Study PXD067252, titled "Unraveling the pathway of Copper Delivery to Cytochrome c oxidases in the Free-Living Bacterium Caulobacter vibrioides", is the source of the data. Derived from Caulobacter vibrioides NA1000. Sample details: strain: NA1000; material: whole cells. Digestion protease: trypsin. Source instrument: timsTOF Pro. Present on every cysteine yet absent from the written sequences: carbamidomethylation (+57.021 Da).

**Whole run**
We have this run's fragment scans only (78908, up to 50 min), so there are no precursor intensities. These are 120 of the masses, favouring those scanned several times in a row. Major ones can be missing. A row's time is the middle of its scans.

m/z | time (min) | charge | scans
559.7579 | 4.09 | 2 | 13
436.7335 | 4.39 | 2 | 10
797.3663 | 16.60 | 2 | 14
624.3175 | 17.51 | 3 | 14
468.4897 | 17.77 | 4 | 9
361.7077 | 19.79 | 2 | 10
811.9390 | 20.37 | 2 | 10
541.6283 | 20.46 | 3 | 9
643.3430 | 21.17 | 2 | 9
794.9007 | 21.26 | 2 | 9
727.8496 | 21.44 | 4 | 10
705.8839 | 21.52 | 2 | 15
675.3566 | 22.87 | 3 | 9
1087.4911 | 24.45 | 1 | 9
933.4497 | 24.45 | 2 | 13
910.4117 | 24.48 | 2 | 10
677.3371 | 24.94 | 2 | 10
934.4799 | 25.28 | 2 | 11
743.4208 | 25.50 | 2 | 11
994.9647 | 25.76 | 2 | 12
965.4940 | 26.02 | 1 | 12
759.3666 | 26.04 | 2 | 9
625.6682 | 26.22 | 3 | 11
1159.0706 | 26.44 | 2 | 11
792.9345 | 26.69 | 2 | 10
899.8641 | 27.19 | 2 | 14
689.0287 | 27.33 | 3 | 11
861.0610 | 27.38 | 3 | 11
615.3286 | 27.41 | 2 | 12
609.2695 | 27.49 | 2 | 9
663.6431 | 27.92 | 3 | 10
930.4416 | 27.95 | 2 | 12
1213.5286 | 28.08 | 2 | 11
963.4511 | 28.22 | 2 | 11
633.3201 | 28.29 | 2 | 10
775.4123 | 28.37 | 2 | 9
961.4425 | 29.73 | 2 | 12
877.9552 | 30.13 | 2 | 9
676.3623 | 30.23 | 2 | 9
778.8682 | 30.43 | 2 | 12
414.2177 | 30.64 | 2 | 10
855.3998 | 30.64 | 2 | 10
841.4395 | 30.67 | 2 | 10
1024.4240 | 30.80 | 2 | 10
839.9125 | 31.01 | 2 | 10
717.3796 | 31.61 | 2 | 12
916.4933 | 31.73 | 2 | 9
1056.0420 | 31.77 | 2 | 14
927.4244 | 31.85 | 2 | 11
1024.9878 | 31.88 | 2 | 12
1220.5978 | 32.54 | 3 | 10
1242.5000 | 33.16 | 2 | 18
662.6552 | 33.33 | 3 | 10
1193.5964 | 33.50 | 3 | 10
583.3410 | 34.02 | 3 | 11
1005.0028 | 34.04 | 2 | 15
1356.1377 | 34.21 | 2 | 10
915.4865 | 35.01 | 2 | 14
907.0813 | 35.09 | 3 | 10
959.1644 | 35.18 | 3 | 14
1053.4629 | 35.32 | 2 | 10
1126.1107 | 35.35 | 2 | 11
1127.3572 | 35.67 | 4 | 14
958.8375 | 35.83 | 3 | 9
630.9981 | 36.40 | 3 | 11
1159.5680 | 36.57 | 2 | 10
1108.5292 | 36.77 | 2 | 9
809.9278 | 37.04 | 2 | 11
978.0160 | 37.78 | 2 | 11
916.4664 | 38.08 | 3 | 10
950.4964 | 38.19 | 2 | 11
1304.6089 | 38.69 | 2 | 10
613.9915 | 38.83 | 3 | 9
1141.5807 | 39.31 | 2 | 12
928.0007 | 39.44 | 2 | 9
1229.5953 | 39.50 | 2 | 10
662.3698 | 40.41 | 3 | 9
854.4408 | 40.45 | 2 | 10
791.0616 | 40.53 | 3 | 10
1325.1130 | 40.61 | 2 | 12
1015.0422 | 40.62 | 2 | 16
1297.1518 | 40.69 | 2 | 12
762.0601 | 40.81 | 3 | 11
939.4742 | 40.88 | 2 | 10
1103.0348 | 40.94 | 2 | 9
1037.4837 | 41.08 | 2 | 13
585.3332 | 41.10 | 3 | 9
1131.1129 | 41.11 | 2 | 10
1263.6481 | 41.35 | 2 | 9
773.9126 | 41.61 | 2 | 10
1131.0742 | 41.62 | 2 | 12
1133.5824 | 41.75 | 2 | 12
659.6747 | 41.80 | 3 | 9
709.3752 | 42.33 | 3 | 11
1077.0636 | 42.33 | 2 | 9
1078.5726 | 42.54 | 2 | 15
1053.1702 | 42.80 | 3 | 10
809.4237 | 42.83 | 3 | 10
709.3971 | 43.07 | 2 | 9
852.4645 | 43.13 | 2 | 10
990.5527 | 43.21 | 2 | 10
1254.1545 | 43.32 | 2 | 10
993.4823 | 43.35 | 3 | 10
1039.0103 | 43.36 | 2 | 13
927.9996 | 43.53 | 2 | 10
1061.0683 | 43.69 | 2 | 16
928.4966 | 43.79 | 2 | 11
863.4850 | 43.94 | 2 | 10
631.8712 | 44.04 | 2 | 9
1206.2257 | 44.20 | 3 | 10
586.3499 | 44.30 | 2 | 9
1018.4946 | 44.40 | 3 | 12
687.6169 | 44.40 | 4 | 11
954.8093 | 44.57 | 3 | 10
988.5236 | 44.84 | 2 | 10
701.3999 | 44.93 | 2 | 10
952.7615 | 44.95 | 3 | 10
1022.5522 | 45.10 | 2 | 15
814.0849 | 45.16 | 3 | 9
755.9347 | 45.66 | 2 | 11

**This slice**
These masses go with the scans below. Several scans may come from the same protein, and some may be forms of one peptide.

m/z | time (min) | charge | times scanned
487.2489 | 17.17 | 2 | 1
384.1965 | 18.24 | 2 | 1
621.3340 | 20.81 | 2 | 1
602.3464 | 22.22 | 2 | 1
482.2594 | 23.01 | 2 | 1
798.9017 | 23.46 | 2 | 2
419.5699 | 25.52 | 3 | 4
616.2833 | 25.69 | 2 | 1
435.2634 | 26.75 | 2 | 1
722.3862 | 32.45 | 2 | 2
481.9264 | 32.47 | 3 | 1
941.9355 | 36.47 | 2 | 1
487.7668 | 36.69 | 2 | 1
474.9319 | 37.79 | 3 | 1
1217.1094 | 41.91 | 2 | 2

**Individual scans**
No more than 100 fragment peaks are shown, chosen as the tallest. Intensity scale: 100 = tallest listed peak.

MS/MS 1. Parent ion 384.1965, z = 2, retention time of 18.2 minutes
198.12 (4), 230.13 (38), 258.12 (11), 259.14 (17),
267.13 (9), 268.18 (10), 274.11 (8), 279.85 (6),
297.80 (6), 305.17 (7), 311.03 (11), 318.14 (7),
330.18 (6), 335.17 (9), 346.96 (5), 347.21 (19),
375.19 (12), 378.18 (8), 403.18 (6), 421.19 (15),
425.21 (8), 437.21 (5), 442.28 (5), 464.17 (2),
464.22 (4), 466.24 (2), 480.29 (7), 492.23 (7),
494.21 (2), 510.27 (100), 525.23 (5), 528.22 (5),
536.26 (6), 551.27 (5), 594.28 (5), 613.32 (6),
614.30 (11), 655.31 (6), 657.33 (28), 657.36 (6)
Peak assignments: no assignments
Proposed peptides: no confident match

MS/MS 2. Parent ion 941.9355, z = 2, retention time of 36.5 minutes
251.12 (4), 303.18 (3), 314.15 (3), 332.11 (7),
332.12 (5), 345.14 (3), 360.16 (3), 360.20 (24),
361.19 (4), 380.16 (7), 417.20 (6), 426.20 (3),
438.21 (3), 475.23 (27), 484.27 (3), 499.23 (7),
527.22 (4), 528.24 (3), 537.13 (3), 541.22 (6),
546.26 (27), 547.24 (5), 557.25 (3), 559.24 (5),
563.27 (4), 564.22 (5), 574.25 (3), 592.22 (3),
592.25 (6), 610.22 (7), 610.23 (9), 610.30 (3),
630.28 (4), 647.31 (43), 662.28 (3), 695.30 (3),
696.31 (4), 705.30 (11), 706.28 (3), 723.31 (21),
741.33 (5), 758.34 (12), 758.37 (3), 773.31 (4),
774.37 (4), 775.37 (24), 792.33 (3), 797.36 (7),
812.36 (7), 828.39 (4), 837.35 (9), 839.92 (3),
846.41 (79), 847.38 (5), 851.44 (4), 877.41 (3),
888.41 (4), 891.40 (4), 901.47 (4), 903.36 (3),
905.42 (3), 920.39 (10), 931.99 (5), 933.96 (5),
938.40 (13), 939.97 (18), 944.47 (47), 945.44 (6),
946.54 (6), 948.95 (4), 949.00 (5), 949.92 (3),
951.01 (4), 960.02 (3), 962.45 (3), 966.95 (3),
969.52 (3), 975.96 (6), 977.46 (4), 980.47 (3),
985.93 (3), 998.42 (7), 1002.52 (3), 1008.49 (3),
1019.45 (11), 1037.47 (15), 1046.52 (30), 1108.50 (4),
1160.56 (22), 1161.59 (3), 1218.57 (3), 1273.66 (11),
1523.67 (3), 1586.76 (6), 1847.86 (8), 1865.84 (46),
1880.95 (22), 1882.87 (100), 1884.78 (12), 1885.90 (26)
Peak assignments: p+ = 1882.87; y8+ = 846.41; y6+ = 647.31; y10+ = 1046.52; y4+ = 475.23; y5+ = 546.26; y7+ = 775.37; y3+ = 360.20; y11+ = 1160.56; b6+ = 723.31; b9+ = 1037.47; b8+ = 938.40; y7-NH3+ = 758.34; b9-H2O+ = 1019.45; y12+ = 1273.66; b6-H2O+ = 705.30; b8-H2O+ = 920.39; b7+ = 837.35; internal-TDD = 332.11; b5+ = 610.22; b3+ = 380.16; y15-H2O+ = 1586.76; b10+ = 1108.50; a2+ = 251.12; y8-H2O+ = 828.39; y6-NH3+ = 630.28; b14+ = 1523.67; b5-H2O+ = 592.22; y5-H2O+ = 528.24; internal-TADG = 345.14; y2+ = 303.18
Proposed peptides:
1. MFTDDLNTVAQTADGQR: 0.99
From: TonB-dependent receptor (CCNA_00138, A0A0H3C625)

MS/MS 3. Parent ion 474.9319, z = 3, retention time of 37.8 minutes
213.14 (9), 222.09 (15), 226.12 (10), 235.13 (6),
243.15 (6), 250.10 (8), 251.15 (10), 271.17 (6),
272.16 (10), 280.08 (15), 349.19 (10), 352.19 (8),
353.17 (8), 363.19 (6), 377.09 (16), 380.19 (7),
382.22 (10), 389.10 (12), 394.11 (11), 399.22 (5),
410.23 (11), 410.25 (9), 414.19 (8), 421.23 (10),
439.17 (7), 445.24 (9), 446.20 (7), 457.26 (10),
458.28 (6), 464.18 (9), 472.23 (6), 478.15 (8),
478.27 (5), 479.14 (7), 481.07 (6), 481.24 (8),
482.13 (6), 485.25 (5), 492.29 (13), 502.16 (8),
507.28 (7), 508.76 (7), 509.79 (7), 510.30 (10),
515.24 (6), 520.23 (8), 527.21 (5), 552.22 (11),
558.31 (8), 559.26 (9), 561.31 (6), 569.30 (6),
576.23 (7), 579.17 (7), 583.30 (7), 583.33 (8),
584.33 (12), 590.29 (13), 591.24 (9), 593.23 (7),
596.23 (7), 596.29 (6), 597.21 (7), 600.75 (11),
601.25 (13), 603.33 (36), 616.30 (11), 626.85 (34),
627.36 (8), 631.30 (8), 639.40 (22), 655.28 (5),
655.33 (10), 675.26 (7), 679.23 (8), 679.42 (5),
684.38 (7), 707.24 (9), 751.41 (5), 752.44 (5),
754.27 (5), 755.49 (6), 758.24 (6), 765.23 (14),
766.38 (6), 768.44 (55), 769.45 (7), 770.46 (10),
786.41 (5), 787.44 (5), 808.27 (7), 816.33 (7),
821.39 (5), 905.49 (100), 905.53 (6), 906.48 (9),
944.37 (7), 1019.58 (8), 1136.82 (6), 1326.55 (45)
Peak assignments: y7+ = 905.49; y6+ = 768.44; y10++ = 626.85; y5+ = 639.40; y3++ = 213.14; internal-HELT = 481.24; y9++ = 583.33; y8++ = 509.79; b7-H2O+ = 766.38; y2-NH3+ = 271.17; y6-NH3+ = 751.41; internal-SFIH = 485.25
Proposed peptides:
1. GLSFIHELTHIR: 0.99
From: Ceramide hydroxylase (cerH, A0A0H3C677)

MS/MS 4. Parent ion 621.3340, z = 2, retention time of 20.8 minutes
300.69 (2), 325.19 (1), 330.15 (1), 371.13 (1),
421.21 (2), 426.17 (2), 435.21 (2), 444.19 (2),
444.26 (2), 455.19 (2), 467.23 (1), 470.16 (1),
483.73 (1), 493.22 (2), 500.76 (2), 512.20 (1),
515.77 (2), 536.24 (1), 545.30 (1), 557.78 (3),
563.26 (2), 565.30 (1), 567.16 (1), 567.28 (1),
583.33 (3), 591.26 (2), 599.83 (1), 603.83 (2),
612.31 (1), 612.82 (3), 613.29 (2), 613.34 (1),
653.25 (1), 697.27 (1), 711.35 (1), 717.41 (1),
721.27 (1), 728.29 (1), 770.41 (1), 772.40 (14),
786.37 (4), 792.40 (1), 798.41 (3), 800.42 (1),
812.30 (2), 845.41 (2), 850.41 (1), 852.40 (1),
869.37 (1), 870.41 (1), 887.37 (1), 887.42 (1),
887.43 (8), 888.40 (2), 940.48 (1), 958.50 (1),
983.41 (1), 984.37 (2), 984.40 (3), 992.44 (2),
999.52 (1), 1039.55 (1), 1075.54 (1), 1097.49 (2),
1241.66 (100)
Peak assignments: p+ = 1241.66; y7+ = 772.40; y8+ = 887.43; p-NH3++ = 612.82; b7+ = 798.41; y5-NH3+ = 583.33; y8-H2O++ = 435.21; y4+ = 444.26; y9++ = 500.76; y5++ = 300.69; y8-NH3+ = 870.41; a7+ = 770.41
Proposed peptides:
1. LQLN(+0.98)GDRPTAR: 0.99
From: TonB-dependent receptor (CCNA_00138, A0A0H3C625)

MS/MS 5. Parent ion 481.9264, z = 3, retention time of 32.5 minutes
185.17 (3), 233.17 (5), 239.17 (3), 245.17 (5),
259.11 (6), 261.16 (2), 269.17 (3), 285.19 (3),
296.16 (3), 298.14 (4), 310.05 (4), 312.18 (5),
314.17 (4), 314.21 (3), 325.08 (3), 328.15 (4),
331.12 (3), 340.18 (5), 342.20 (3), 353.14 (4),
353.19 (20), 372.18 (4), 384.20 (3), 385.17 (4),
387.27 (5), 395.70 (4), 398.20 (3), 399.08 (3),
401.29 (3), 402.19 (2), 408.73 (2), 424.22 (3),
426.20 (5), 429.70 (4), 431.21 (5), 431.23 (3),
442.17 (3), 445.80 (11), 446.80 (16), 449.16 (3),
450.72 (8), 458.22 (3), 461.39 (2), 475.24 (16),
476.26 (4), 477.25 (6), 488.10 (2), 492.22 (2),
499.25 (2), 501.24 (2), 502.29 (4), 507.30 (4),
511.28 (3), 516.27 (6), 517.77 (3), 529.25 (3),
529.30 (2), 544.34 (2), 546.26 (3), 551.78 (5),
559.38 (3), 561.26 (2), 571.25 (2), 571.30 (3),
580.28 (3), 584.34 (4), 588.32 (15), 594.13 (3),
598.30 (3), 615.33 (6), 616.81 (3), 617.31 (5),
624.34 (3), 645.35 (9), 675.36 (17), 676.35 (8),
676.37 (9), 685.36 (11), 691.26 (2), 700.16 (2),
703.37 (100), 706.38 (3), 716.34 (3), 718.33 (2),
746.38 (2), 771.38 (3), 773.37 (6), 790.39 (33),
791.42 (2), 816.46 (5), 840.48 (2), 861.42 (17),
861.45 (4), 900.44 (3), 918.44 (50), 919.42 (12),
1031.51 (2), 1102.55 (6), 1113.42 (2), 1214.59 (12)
Peak assignments: y8+ = 918.44; y5+ = 675.36; y7+ = 861.42; y3+ = 475.24; y4+ = 588.32; y11-NH3+ = 1214.59; y8-H2O++ = 450.72; y10+ = 1102.55; y9++ = 516.27; y2+ = 312.18; y10++ = 551.78; y7++ = 431.21; internal-EAL = 314.17; b3+ = 342.20; a3+ = 314.21; internal-GADS = 331.12; y4-NH3+ = 571.30; internal-SLYH = 501.24
Proposed peptides:
1. LVEALGADSLYHR: 0.99
From: Ceramide hydroxylase (cerH, A0A0H3C677)

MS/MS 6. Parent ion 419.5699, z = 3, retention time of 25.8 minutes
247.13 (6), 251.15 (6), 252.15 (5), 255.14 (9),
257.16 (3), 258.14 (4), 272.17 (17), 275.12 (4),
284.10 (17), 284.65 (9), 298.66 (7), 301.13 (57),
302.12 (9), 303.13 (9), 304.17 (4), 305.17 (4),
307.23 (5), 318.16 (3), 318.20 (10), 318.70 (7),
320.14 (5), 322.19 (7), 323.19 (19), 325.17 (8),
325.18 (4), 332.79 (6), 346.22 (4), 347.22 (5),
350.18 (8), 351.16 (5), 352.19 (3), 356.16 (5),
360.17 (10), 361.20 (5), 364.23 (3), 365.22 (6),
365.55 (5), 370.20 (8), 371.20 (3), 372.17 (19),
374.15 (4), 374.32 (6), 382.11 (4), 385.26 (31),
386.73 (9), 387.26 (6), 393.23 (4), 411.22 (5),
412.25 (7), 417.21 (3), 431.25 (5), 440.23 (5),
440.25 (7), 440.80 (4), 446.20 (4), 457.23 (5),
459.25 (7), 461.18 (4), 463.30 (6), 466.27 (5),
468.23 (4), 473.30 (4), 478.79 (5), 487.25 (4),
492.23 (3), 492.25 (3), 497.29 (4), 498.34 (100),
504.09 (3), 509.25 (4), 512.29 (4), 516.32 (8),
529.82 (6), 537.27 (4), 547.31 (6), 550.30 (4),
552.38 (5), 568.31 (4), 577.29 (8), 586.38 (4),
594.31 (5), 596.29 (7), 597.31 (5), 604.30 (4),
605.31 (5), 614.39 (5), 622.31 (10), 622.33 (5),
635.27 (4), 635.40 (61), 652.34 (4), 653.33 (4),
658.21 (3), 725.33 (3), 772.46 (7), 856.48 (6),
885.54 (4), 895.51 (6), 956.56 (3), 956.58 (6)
Peak assignments: y4+ = 498.34; y5+ = 635.40; b2+ = 301.13; y3+ = 385.26; b3+ = 372.17; y2+ = 272.17; y5++ = 318.20; b5+ = 622.31; y2-NH3+ = 255.14; y6++ = 386.73; y6+ = 772.46; internal-HAL = 322.19; internal-HALH = 459.25; y9+++ = 365.22; internal-HH-CO = 247.13; y9++ = 547.31; y8+ = 956.58; y8++ = 478.79; a5+ = 594.31; b5-H2O+ = 604.30; y7+ = 885.54; internal-HH = 275.12; internal-HLL = 364.23
Proposed peptides:
1. YHALHHLLPR: 0.99
From: Ceramide hydroxylase (cerH, A0A0H3C677)

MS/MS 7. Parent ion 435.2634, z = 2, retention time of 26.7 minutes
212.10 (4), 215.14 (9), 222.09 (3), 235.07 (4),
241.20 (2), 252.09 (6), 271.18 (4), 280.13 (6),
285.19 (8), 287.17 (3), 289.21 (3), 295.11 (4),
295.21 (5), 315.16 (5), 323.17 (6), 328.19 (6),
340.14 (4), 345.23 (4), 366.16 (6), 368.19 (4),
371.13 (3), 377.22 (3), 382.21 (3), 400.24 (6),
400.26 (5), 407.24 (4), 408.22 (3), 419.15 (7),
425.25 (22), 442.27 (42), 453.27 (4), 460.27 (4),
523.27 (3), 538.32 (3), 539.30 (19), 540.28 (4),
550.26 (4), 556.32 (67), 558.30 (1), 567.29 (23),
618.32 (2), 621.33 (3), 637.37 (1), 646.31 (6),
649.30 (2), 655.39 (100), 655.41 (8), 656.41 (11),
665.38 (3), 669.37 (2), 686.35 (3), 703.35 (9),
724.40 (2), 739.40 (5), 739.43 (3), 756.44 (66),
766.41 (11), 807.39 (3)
Peak assignments: y6+ = 655.39; y5+ = 556.32; y7+ = 756.44; y4+ = 442.27; y4-NH3+ = 425.25; y5-NH3+ = 539.30; b2+ = 215.14; y6++ = 328.19; internal-TVN = 315.16; y7-NH3+ = 739.40; y2-NH3+ = 271.18; y3+ = 345.23; internal-NP = 212.10; internal-VNPG = 368.19; internal-NPGL = 382.21
Proposed peptides:
1. LTVNPGLR: 0.99
From: TonB-dependent receptor (CCNA_00138, A0A0H3C625)

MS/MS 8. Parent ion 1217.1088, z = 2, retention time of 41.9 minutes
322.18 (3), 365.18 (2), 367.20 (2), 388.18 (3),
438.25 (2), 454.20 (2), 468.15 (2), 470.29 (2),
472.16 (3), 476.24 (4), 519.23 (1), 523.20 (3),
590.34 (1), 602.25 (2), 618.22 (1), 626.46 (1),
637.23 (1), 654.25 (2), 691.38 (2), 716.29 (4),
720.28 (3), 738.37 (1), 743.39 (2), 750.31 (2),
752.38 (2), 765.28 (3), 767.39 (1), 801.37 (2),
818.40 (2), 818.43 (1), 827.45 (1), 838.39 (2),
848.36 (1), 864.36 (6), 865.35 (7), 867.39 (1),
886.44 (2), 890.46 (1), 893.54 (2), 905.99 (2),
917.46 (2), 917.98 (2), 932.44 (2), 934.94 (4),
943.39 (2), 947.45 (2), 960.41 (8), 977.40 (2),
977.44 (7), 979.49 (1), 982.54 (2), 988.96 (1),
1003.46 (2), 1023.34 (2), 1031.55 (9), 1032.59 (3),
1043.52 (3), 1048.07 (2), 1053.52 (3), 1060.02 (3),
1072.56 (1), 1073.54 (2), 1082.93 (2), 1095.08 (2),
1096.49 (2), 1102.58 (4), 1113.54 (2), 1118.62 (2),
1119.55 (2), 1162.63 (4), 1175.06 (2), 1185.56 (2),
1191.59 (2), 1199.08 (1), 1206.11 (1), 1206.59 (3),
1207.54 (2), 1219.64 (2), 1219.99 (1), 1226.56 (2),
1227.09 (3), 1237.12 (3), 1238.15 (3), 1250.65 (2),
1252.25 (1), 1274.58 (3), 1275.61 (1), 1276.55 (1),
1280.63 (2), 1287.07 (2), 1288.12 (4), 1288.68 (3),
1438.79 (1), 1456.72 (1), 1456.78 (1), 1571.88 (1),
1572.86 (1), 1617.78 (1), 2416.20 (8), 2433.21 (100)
Peak assignments: p+ = 2433.21; y12+ = 1031.55; b8-NH3+ = 960.41; b8+ = 977.44; b7+ = 864.36; y5+ = 476.24; y13+ = 1102.58; b6+ = 765.28; y15+ = 1288.68; y9+ = 818.43; b5+ = 637.23; y17+ = 1456.78
Proposed peptides:
1. MDFENQVIPASVAGGVGATLTNGGK: 0.90
From: TonB-dependent receptor (CCNA_00138, A0A0H3C625)

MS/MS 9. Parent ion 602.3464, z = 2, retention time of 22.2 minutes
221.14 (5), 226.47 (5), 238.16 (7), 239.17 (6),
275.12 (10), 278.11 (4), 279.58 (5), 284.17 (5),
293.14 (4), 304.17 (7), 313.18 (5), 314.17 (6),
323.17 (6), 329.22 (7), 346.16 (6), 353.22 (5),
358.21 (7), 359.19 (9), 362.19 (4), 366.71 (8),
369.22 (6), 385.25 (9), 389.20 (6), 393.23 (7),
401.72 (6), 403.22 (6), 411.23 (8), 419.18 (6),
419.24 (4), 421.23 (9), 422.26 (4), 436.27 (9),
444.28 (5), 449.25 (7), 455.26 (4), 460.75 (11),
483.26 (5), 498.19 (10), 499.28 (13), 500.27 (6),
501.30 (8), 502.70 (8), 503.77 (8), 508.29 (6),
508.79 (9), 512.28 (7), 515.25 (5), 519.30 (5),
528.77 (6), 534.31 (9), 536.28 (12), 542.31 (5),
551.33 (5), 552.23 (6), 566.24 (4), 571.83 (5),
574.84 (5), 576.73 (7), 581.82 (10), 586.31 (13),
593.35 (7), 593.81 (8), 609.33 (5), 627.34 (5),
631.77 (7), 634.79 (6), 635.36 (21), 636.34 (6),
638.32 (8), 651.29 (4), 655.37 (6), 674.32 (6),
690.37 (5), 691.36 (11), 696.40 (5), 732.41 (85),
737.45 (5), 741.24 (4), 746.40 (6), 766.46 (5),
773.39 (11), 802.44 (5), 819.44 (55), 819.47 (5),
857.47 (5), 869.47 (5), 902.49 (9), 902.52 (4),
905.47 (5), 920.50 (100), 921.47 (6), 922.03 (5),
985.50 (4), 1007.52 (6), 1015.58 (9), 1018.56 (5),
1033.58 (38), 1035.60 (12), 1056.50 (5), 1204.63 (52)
Peak assignments: y8+ = 920.50; y6+ = 732.41; y7+ = 819.44; y9+ = 1033.58; y5+ = 635.36; internal-PTIHH = 586.31; y8++ = 460.75; y3+ = 421.23; b4+ = 385.25; y8-H2O+ = 902.49; y9-H2O+ = 1015.58; y4+ = 534.31; y6++ = 366.71; internal-PTIH = 449.25; p-H2O++ = 593.35; y7-NH3++ = 401.72; y3-H2O+ = 403.22; y9-H2O++ = 508.29; y2+ = 284.17; b6-H2O+ = 551.33; b9-H2O+ = 902.52
Proposed peptides:
1. GLLTSPTIHHK: 0.99
From: Uncharacterized protein (CCNA_02214, A0A0H3C9A0)

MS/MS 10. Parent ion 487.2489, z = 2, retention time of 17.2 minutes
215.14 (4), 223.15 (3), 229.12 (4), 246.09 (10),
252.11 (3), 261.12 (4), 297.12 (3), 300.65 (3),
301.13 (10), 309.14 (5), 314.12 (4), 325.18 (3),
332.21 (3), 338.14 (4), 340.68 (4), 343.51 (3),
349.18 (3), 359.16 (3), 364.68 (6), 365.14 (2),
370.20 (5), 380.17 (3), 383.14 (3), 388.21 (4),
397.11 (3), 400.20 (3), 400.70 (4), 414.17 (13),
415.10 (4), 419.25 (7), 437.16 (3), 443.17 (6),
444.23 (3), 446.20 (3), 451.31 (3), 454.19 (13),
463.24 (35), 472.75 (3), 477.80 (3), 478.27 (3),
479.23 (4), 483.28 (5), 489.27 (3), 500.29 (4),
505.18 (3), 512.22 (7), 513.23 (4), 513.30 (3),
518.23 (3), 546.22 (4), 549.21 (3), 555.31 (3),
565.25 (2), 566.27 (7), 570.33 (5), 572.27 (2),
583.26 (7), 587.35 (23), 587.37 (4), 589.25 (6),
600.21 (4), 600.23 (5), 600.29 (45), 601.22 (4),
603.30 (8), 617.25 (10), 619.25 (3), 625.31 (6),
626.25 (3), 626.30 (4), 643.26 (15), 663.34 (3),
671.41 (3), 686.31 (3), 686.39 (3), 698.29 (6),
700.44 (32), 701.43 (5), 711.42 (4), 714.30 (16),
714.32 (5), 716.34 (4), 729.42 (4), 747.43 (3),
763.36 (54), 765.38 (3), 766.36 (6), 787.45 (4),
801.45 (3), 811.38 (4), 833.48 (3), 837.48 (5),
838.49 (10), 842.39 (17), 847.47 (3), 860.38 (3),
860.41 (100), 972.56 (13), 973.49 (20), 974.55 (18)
Peak assignments: y7+ = 860.41; y6+ = 763.36; y5+ = 600.29; y4+ = 463.24; p+ = 973.49; internal-PYHNMA = 714.30; internal-HNMA = 454.19; y5-NH3+ = 583.26; b5+ = 625.31; internal-YHNM = 546.22; y5++ = 300.65
Proposed peptides:
1. LPYHNMAK: 0.99
From: Ceramide hydroxylase (cerH, A0A0H3C677)

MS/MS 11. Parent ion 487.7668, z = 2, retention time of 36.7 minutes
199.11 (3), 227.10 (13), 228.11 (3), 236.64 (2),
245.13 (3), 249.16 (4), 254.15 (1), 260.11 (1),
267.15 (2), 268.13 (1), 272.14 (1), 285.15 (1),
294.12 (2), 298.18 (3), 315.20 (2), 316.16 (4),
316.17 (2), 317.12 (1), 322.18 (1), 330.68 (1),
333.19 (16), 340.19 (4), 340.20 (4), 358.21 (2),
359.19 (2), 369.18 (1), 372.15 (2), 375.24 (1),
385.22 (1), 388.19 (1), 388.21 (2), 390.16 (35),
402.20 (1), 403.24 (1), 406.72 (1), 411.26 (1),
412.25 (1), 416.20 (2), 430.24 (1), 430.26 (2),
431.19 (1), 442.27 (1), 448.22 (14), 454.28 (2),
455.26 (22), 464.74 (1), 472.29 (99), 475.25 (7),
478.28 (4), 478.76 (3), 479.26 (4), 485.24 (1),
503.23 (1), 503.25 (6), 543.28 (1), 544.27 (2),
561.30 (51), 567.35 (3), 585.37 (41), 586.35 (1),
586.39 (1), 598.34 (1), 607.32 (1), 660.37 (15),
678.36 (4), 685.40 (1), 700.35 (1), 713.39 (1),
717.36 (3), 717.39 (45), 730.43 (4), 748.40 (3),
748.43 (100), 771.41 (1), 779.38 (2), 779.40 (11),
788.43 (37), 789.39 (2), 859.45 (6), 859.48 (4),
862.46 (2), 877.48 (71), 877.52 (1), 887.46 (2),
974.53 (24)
Peak assignments: y6+ = 748.43; y4+ = 472.29; y7+ = 877.48; y5+ = 585.37; b3+ = 390.16; p+ = 974.53; y4-NH3+ = 455.26; b2+ = 227.10; a4+ = 475.25; b4+ = 503.25; p-NH3++ = 479.26; y6-H2O+ = 730.43; y2-NH3+ = 245.13; internal-PLS = 298.18; a2+ = 199.11; p-H2O++ = 478.76; y3-NH3+ = 358.21; y4-H2O+ = 454.28; y4++ = 236.64; b3-H2O+ = 372.15; b4-H2O+ = 485.24; y3+ = 375.24; internal-LPLS = 411.26; b6+ = 713.39
Proposed peptides:
1. PEYLPLSR: 0.99
From: Ceramide hydroxylase (cerH, A0A0H3C677)

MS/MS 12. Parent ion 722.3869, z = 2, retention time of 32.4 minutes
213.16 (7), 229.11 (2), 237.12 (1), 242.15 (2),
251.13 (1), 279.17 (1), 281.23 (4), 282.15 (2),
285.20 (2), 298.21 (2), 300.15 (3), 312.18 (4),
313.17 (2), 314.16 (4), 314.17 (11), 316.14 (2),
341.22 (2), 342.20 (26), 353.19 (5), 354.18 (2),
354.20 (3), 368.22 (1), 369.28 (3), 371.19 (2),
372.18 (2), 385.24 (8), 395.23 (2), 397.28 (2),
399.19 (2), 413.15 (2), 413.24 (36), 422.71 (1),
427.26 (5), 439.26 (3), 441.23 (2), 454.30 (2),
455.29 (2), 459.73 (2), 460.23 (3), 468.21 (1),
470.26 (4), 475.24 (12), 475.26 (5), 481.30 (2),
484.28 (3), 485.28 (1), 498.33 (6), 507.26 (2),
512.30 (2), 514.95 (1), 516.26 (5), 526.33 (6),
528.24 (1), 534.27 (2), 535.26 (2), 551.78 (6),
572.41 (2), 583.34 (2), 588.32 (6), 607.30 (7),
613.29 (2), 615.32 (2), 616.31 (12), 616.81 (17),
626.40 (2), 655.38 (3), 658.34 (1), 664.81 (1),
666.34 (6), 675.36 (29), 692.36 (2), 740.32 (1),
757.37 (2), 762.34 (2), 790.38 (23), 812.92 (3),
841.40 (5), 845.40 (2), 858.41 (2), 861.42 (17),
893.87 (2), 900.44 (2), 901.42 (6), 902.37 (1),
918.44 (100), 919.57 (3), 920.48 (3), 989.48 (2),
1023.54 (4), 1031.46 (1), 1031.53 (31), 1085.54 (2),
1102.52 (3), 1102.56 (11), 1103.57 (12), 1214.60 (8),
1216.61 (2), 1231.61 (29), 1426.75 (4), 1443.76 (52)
The same neutral mass as scan 5, at another charge and at about the same time. Recurring here: scan 5's y3+, y4+, y5+, y7+, y8+, y9++, y10+ and y10++.
Peak assignments: y8+ = 918.44; p+ = 1443.76; b4+ = 413.24; y9+ = 1031.53; y5+ = 675.36; y11+ = 1231.61; b3+ = 342.20; y6+ = 790.38; y7+ = 861.42; y11++ iso1 = 616.81; y11++ = 616.31; y3+ = 475.24; y10+ iso1 = 1103.57; internal-EAL = 314.17; y10+ = 1102.56; a4+ = 385.24; y11-H2O++ = 607.30; b2+ = 213.16; b5+ = 526.33; y4+ = 588.32; y8-NH3+ = 901.42; a5+ = 498.33; y10++ = 551.78; y9++ = 516.26; y2+ = 312.18; b4-H2O+ = 395.23; y9-H2O++ = 507.26; internal-EALG = 371.19; b6+ = 583.34; internal-ALG = 242.15; y8-H2O+ = 900.44; y10-NH3+ = 1085.54; y8++ = 459.73; y5-NH3+ = 658.34
Proposed peptides:
1. LVEALGADSLYHR: 0.99
From: Ceramide hydroxylase (cerH, A0A0H3C677)

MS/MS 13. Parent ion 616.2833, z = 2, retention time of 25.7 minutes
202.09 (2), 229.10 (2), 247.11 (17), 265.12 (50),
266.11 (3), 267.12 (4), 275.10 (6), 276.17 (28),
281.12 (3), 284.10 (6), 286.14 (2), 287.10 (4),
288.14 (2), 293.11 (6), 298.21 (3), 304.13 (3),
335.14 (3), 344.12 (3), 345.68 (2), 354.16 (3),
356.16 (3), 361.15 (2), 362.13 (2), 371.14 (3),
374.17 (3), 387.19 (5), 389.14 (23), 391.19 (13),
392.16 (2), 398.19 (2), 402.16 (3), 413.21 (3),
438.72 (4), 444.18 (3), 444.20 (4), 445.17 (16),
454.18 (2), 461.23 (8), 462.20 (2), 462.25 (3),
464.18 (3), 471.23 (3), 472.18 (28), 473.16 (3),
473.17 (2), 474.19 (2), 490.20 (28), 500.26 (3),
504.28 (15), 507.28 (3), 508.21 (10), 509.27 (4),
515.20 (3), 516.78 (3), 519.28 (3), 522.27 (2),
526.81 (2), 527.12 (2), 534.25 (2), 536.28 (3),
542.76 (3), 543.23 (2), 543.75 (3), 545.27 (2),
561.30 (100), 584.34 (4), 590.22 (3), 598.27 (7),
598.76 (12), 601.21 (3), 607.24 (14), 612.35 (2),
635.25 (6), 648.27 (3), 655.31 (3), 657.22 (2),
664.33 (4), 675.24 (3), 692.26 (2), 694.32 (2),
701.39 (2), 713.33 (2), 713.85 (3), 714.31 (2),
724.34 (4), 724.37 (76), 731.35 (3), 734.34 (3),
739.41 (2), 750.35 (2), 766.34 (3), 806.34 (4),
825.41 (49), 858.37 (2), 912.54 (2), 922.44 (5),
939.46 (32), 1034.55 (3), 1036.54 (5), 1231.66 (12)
Peak assignments: y5+ = 561.30; y6+ = 724.37; a2+ = 265.12; y7+ = 825.41; y8+ = 939.46; y2+ = 276.17; b4-H2O+ = 490.20; b3-H2O+ = 389.14; y4+ = 504.28; y3+ = 391.19; b4+ = 508.21; y8-H2O++ = 461.23; b2+ = 293.11; b2-H2O+ = 275.10; y8-NH3+ = 922.44; internal-GLDT = 387.19; y9-H2O++ = 542.76; y6-NH3++ = 354.16; y3-NH3+ = 374.17; y7++ = 413.21; internal-GLD = 286.14
Proposed peptides:
1. EYNTYGLDTR: 0.99
From: TonB-dependent receptor (CCNA_00138, A0A0H3C625)

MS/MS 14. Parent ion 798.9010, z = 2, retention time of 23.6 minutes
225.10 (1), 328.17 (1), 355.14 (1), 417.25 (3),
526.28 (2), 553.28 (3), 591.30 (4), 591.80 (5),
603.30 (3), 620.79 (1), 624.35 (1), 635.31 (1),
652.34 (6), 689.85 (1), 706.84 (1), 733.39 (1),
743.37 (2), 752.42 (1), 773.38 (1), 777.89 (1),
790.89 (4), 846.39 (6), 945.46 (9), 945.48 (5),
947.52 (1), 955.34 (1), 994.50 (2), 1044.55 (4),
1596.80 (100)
Peak assignments: p+ = 1596.80; y8+ = 945.46; y7+ = 846.39; b7+ = 652.34; y10++ iso1 = 591.80; y10++ = 591.30; y9+ = 1044.55; y3+ = 417.25; b6+ = 553.28; y5+ = 603.30; b10+ = 994.50; b8-H2O+ = 733.39; y13++ = 706.84
Proposed peptides:
1. IAGSSHVVNEADLER: 0.99
From: TonB-dependent receptor (CCNA_00138, A0A0H3C625)

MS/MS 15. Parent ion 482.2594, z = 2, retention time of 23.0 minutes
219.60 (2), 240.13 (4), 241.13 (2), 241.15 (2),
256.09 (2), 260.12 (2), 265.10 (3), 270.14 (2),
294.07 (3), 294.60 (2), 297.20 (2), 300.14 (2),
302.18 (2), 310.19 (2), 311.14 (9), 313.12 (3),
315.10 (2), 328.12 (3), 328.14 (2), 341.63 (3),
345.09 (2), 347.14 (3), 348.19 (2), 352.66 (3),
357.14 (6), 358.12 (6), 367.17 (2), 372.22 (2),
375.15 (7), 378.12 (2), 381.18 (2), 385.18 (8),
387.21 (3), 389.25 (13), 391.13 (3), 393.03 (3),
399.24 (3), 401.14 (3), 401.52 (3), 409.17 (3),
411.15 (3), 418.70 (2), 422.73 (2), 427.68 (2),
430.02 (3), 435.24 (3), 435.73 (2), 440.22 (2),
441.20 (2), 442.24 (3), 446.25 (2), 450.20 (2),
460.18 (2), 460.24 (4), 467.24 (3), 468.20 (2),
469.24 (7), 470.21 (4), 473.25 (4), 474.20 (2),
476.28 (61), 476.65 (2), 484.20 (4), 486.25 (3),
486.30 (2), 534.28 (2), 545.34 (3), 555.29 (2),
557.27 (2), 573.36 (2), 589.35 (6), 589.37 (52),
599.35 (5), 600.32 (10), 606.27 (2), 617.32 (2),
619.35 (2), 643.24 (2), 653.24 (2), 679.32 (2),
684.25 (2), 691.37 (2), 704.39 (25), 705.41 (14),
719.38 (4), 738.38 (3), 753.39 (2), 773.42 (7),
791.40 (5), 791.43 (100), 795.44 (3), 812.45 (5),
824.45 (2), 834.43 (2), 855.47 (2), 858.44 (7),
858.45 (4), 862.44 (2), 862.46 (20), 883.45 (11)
Peak assignments: y7+ = 791.43; y4+ = 476.28; y5+ = 589.37; y6+ = 704.39; y8+ = 862.46; y3+ = 389.25; b4+ = 375.15; y7-H2O+ = 773.42; b4-H2O+ = 357.14; p-H2O++ = 473.25; y7-H2O++ = 387.21; y3-NH3+ = 372.22; y8-H2O++ = 422.73
Proposed peptides:
1. TASDISLTR: 0.99
From: Ceramide hydroxylase (cerH, A0A0H3C677)

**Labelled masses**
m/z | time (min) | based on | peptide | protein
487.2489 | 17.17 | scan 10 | LPYHNMAK | cerH
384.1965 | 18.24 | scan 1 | no label | -
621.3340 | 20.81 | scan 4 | LQLN(+0.98)GDRPTAR | TonB-dependent receptor (A0A0H3C625)
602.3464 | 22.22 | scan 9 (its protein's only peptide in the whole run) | GLLTSPTIHHK | Uncharacterized protein (A0A0H3C9A0) (rests on one peptide)
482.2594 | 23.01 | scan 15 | TASDISLTR | cerH
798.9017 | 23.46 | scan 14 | IAGSSHVVNEADLER | TonB-dependent receptor (A0A0H3C625)
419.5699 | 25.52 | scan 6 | YHALHHLLPR | cerH
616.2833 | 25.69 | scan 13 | EYNTYGLDTR | TonB-dependent receptor (A0A0H3C625)
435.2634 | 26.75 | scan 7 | LTVNPGLR | TonB-dependent receptor (A0A0H3C625)
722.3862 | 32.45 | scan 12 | LVEALGADSLYHR | cerH
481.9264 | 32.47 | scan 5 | LVEALGADSLYHR | cerH
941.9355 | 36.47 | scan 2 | MFTDDLNTVAQTADGQR | TonB-dependent receptor (A0A0H3C625)
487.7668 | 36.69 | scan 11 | PEYLPLSR | cerH
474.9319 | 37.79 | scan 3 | GLSFIHELTHIR | cerH
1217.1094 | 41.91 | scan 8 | MDFENQVIPASVAGGVGATLTNGGK | TonB-dependent receptor (A0A0H3C625)

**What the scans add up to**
- Scans 2, 4, 7, 8, 13 and 14: 6 peptides of TonB-dependent receptor (CCNA_00138, A0A0H3C625). These scans cover residues 61-75, 355-364, 392-402, 436-443, 538-562 and 654-670 of its 730 residues.
- Scans 3, 5, 6, 10, 11, 12 and 15: 6 peptides of Ceramide hydroxylase (cerH, A0A0H3C677). These scans cover residues 4-12, 70-81, 126-133, 287-304 and 309-321 of its 351 residues.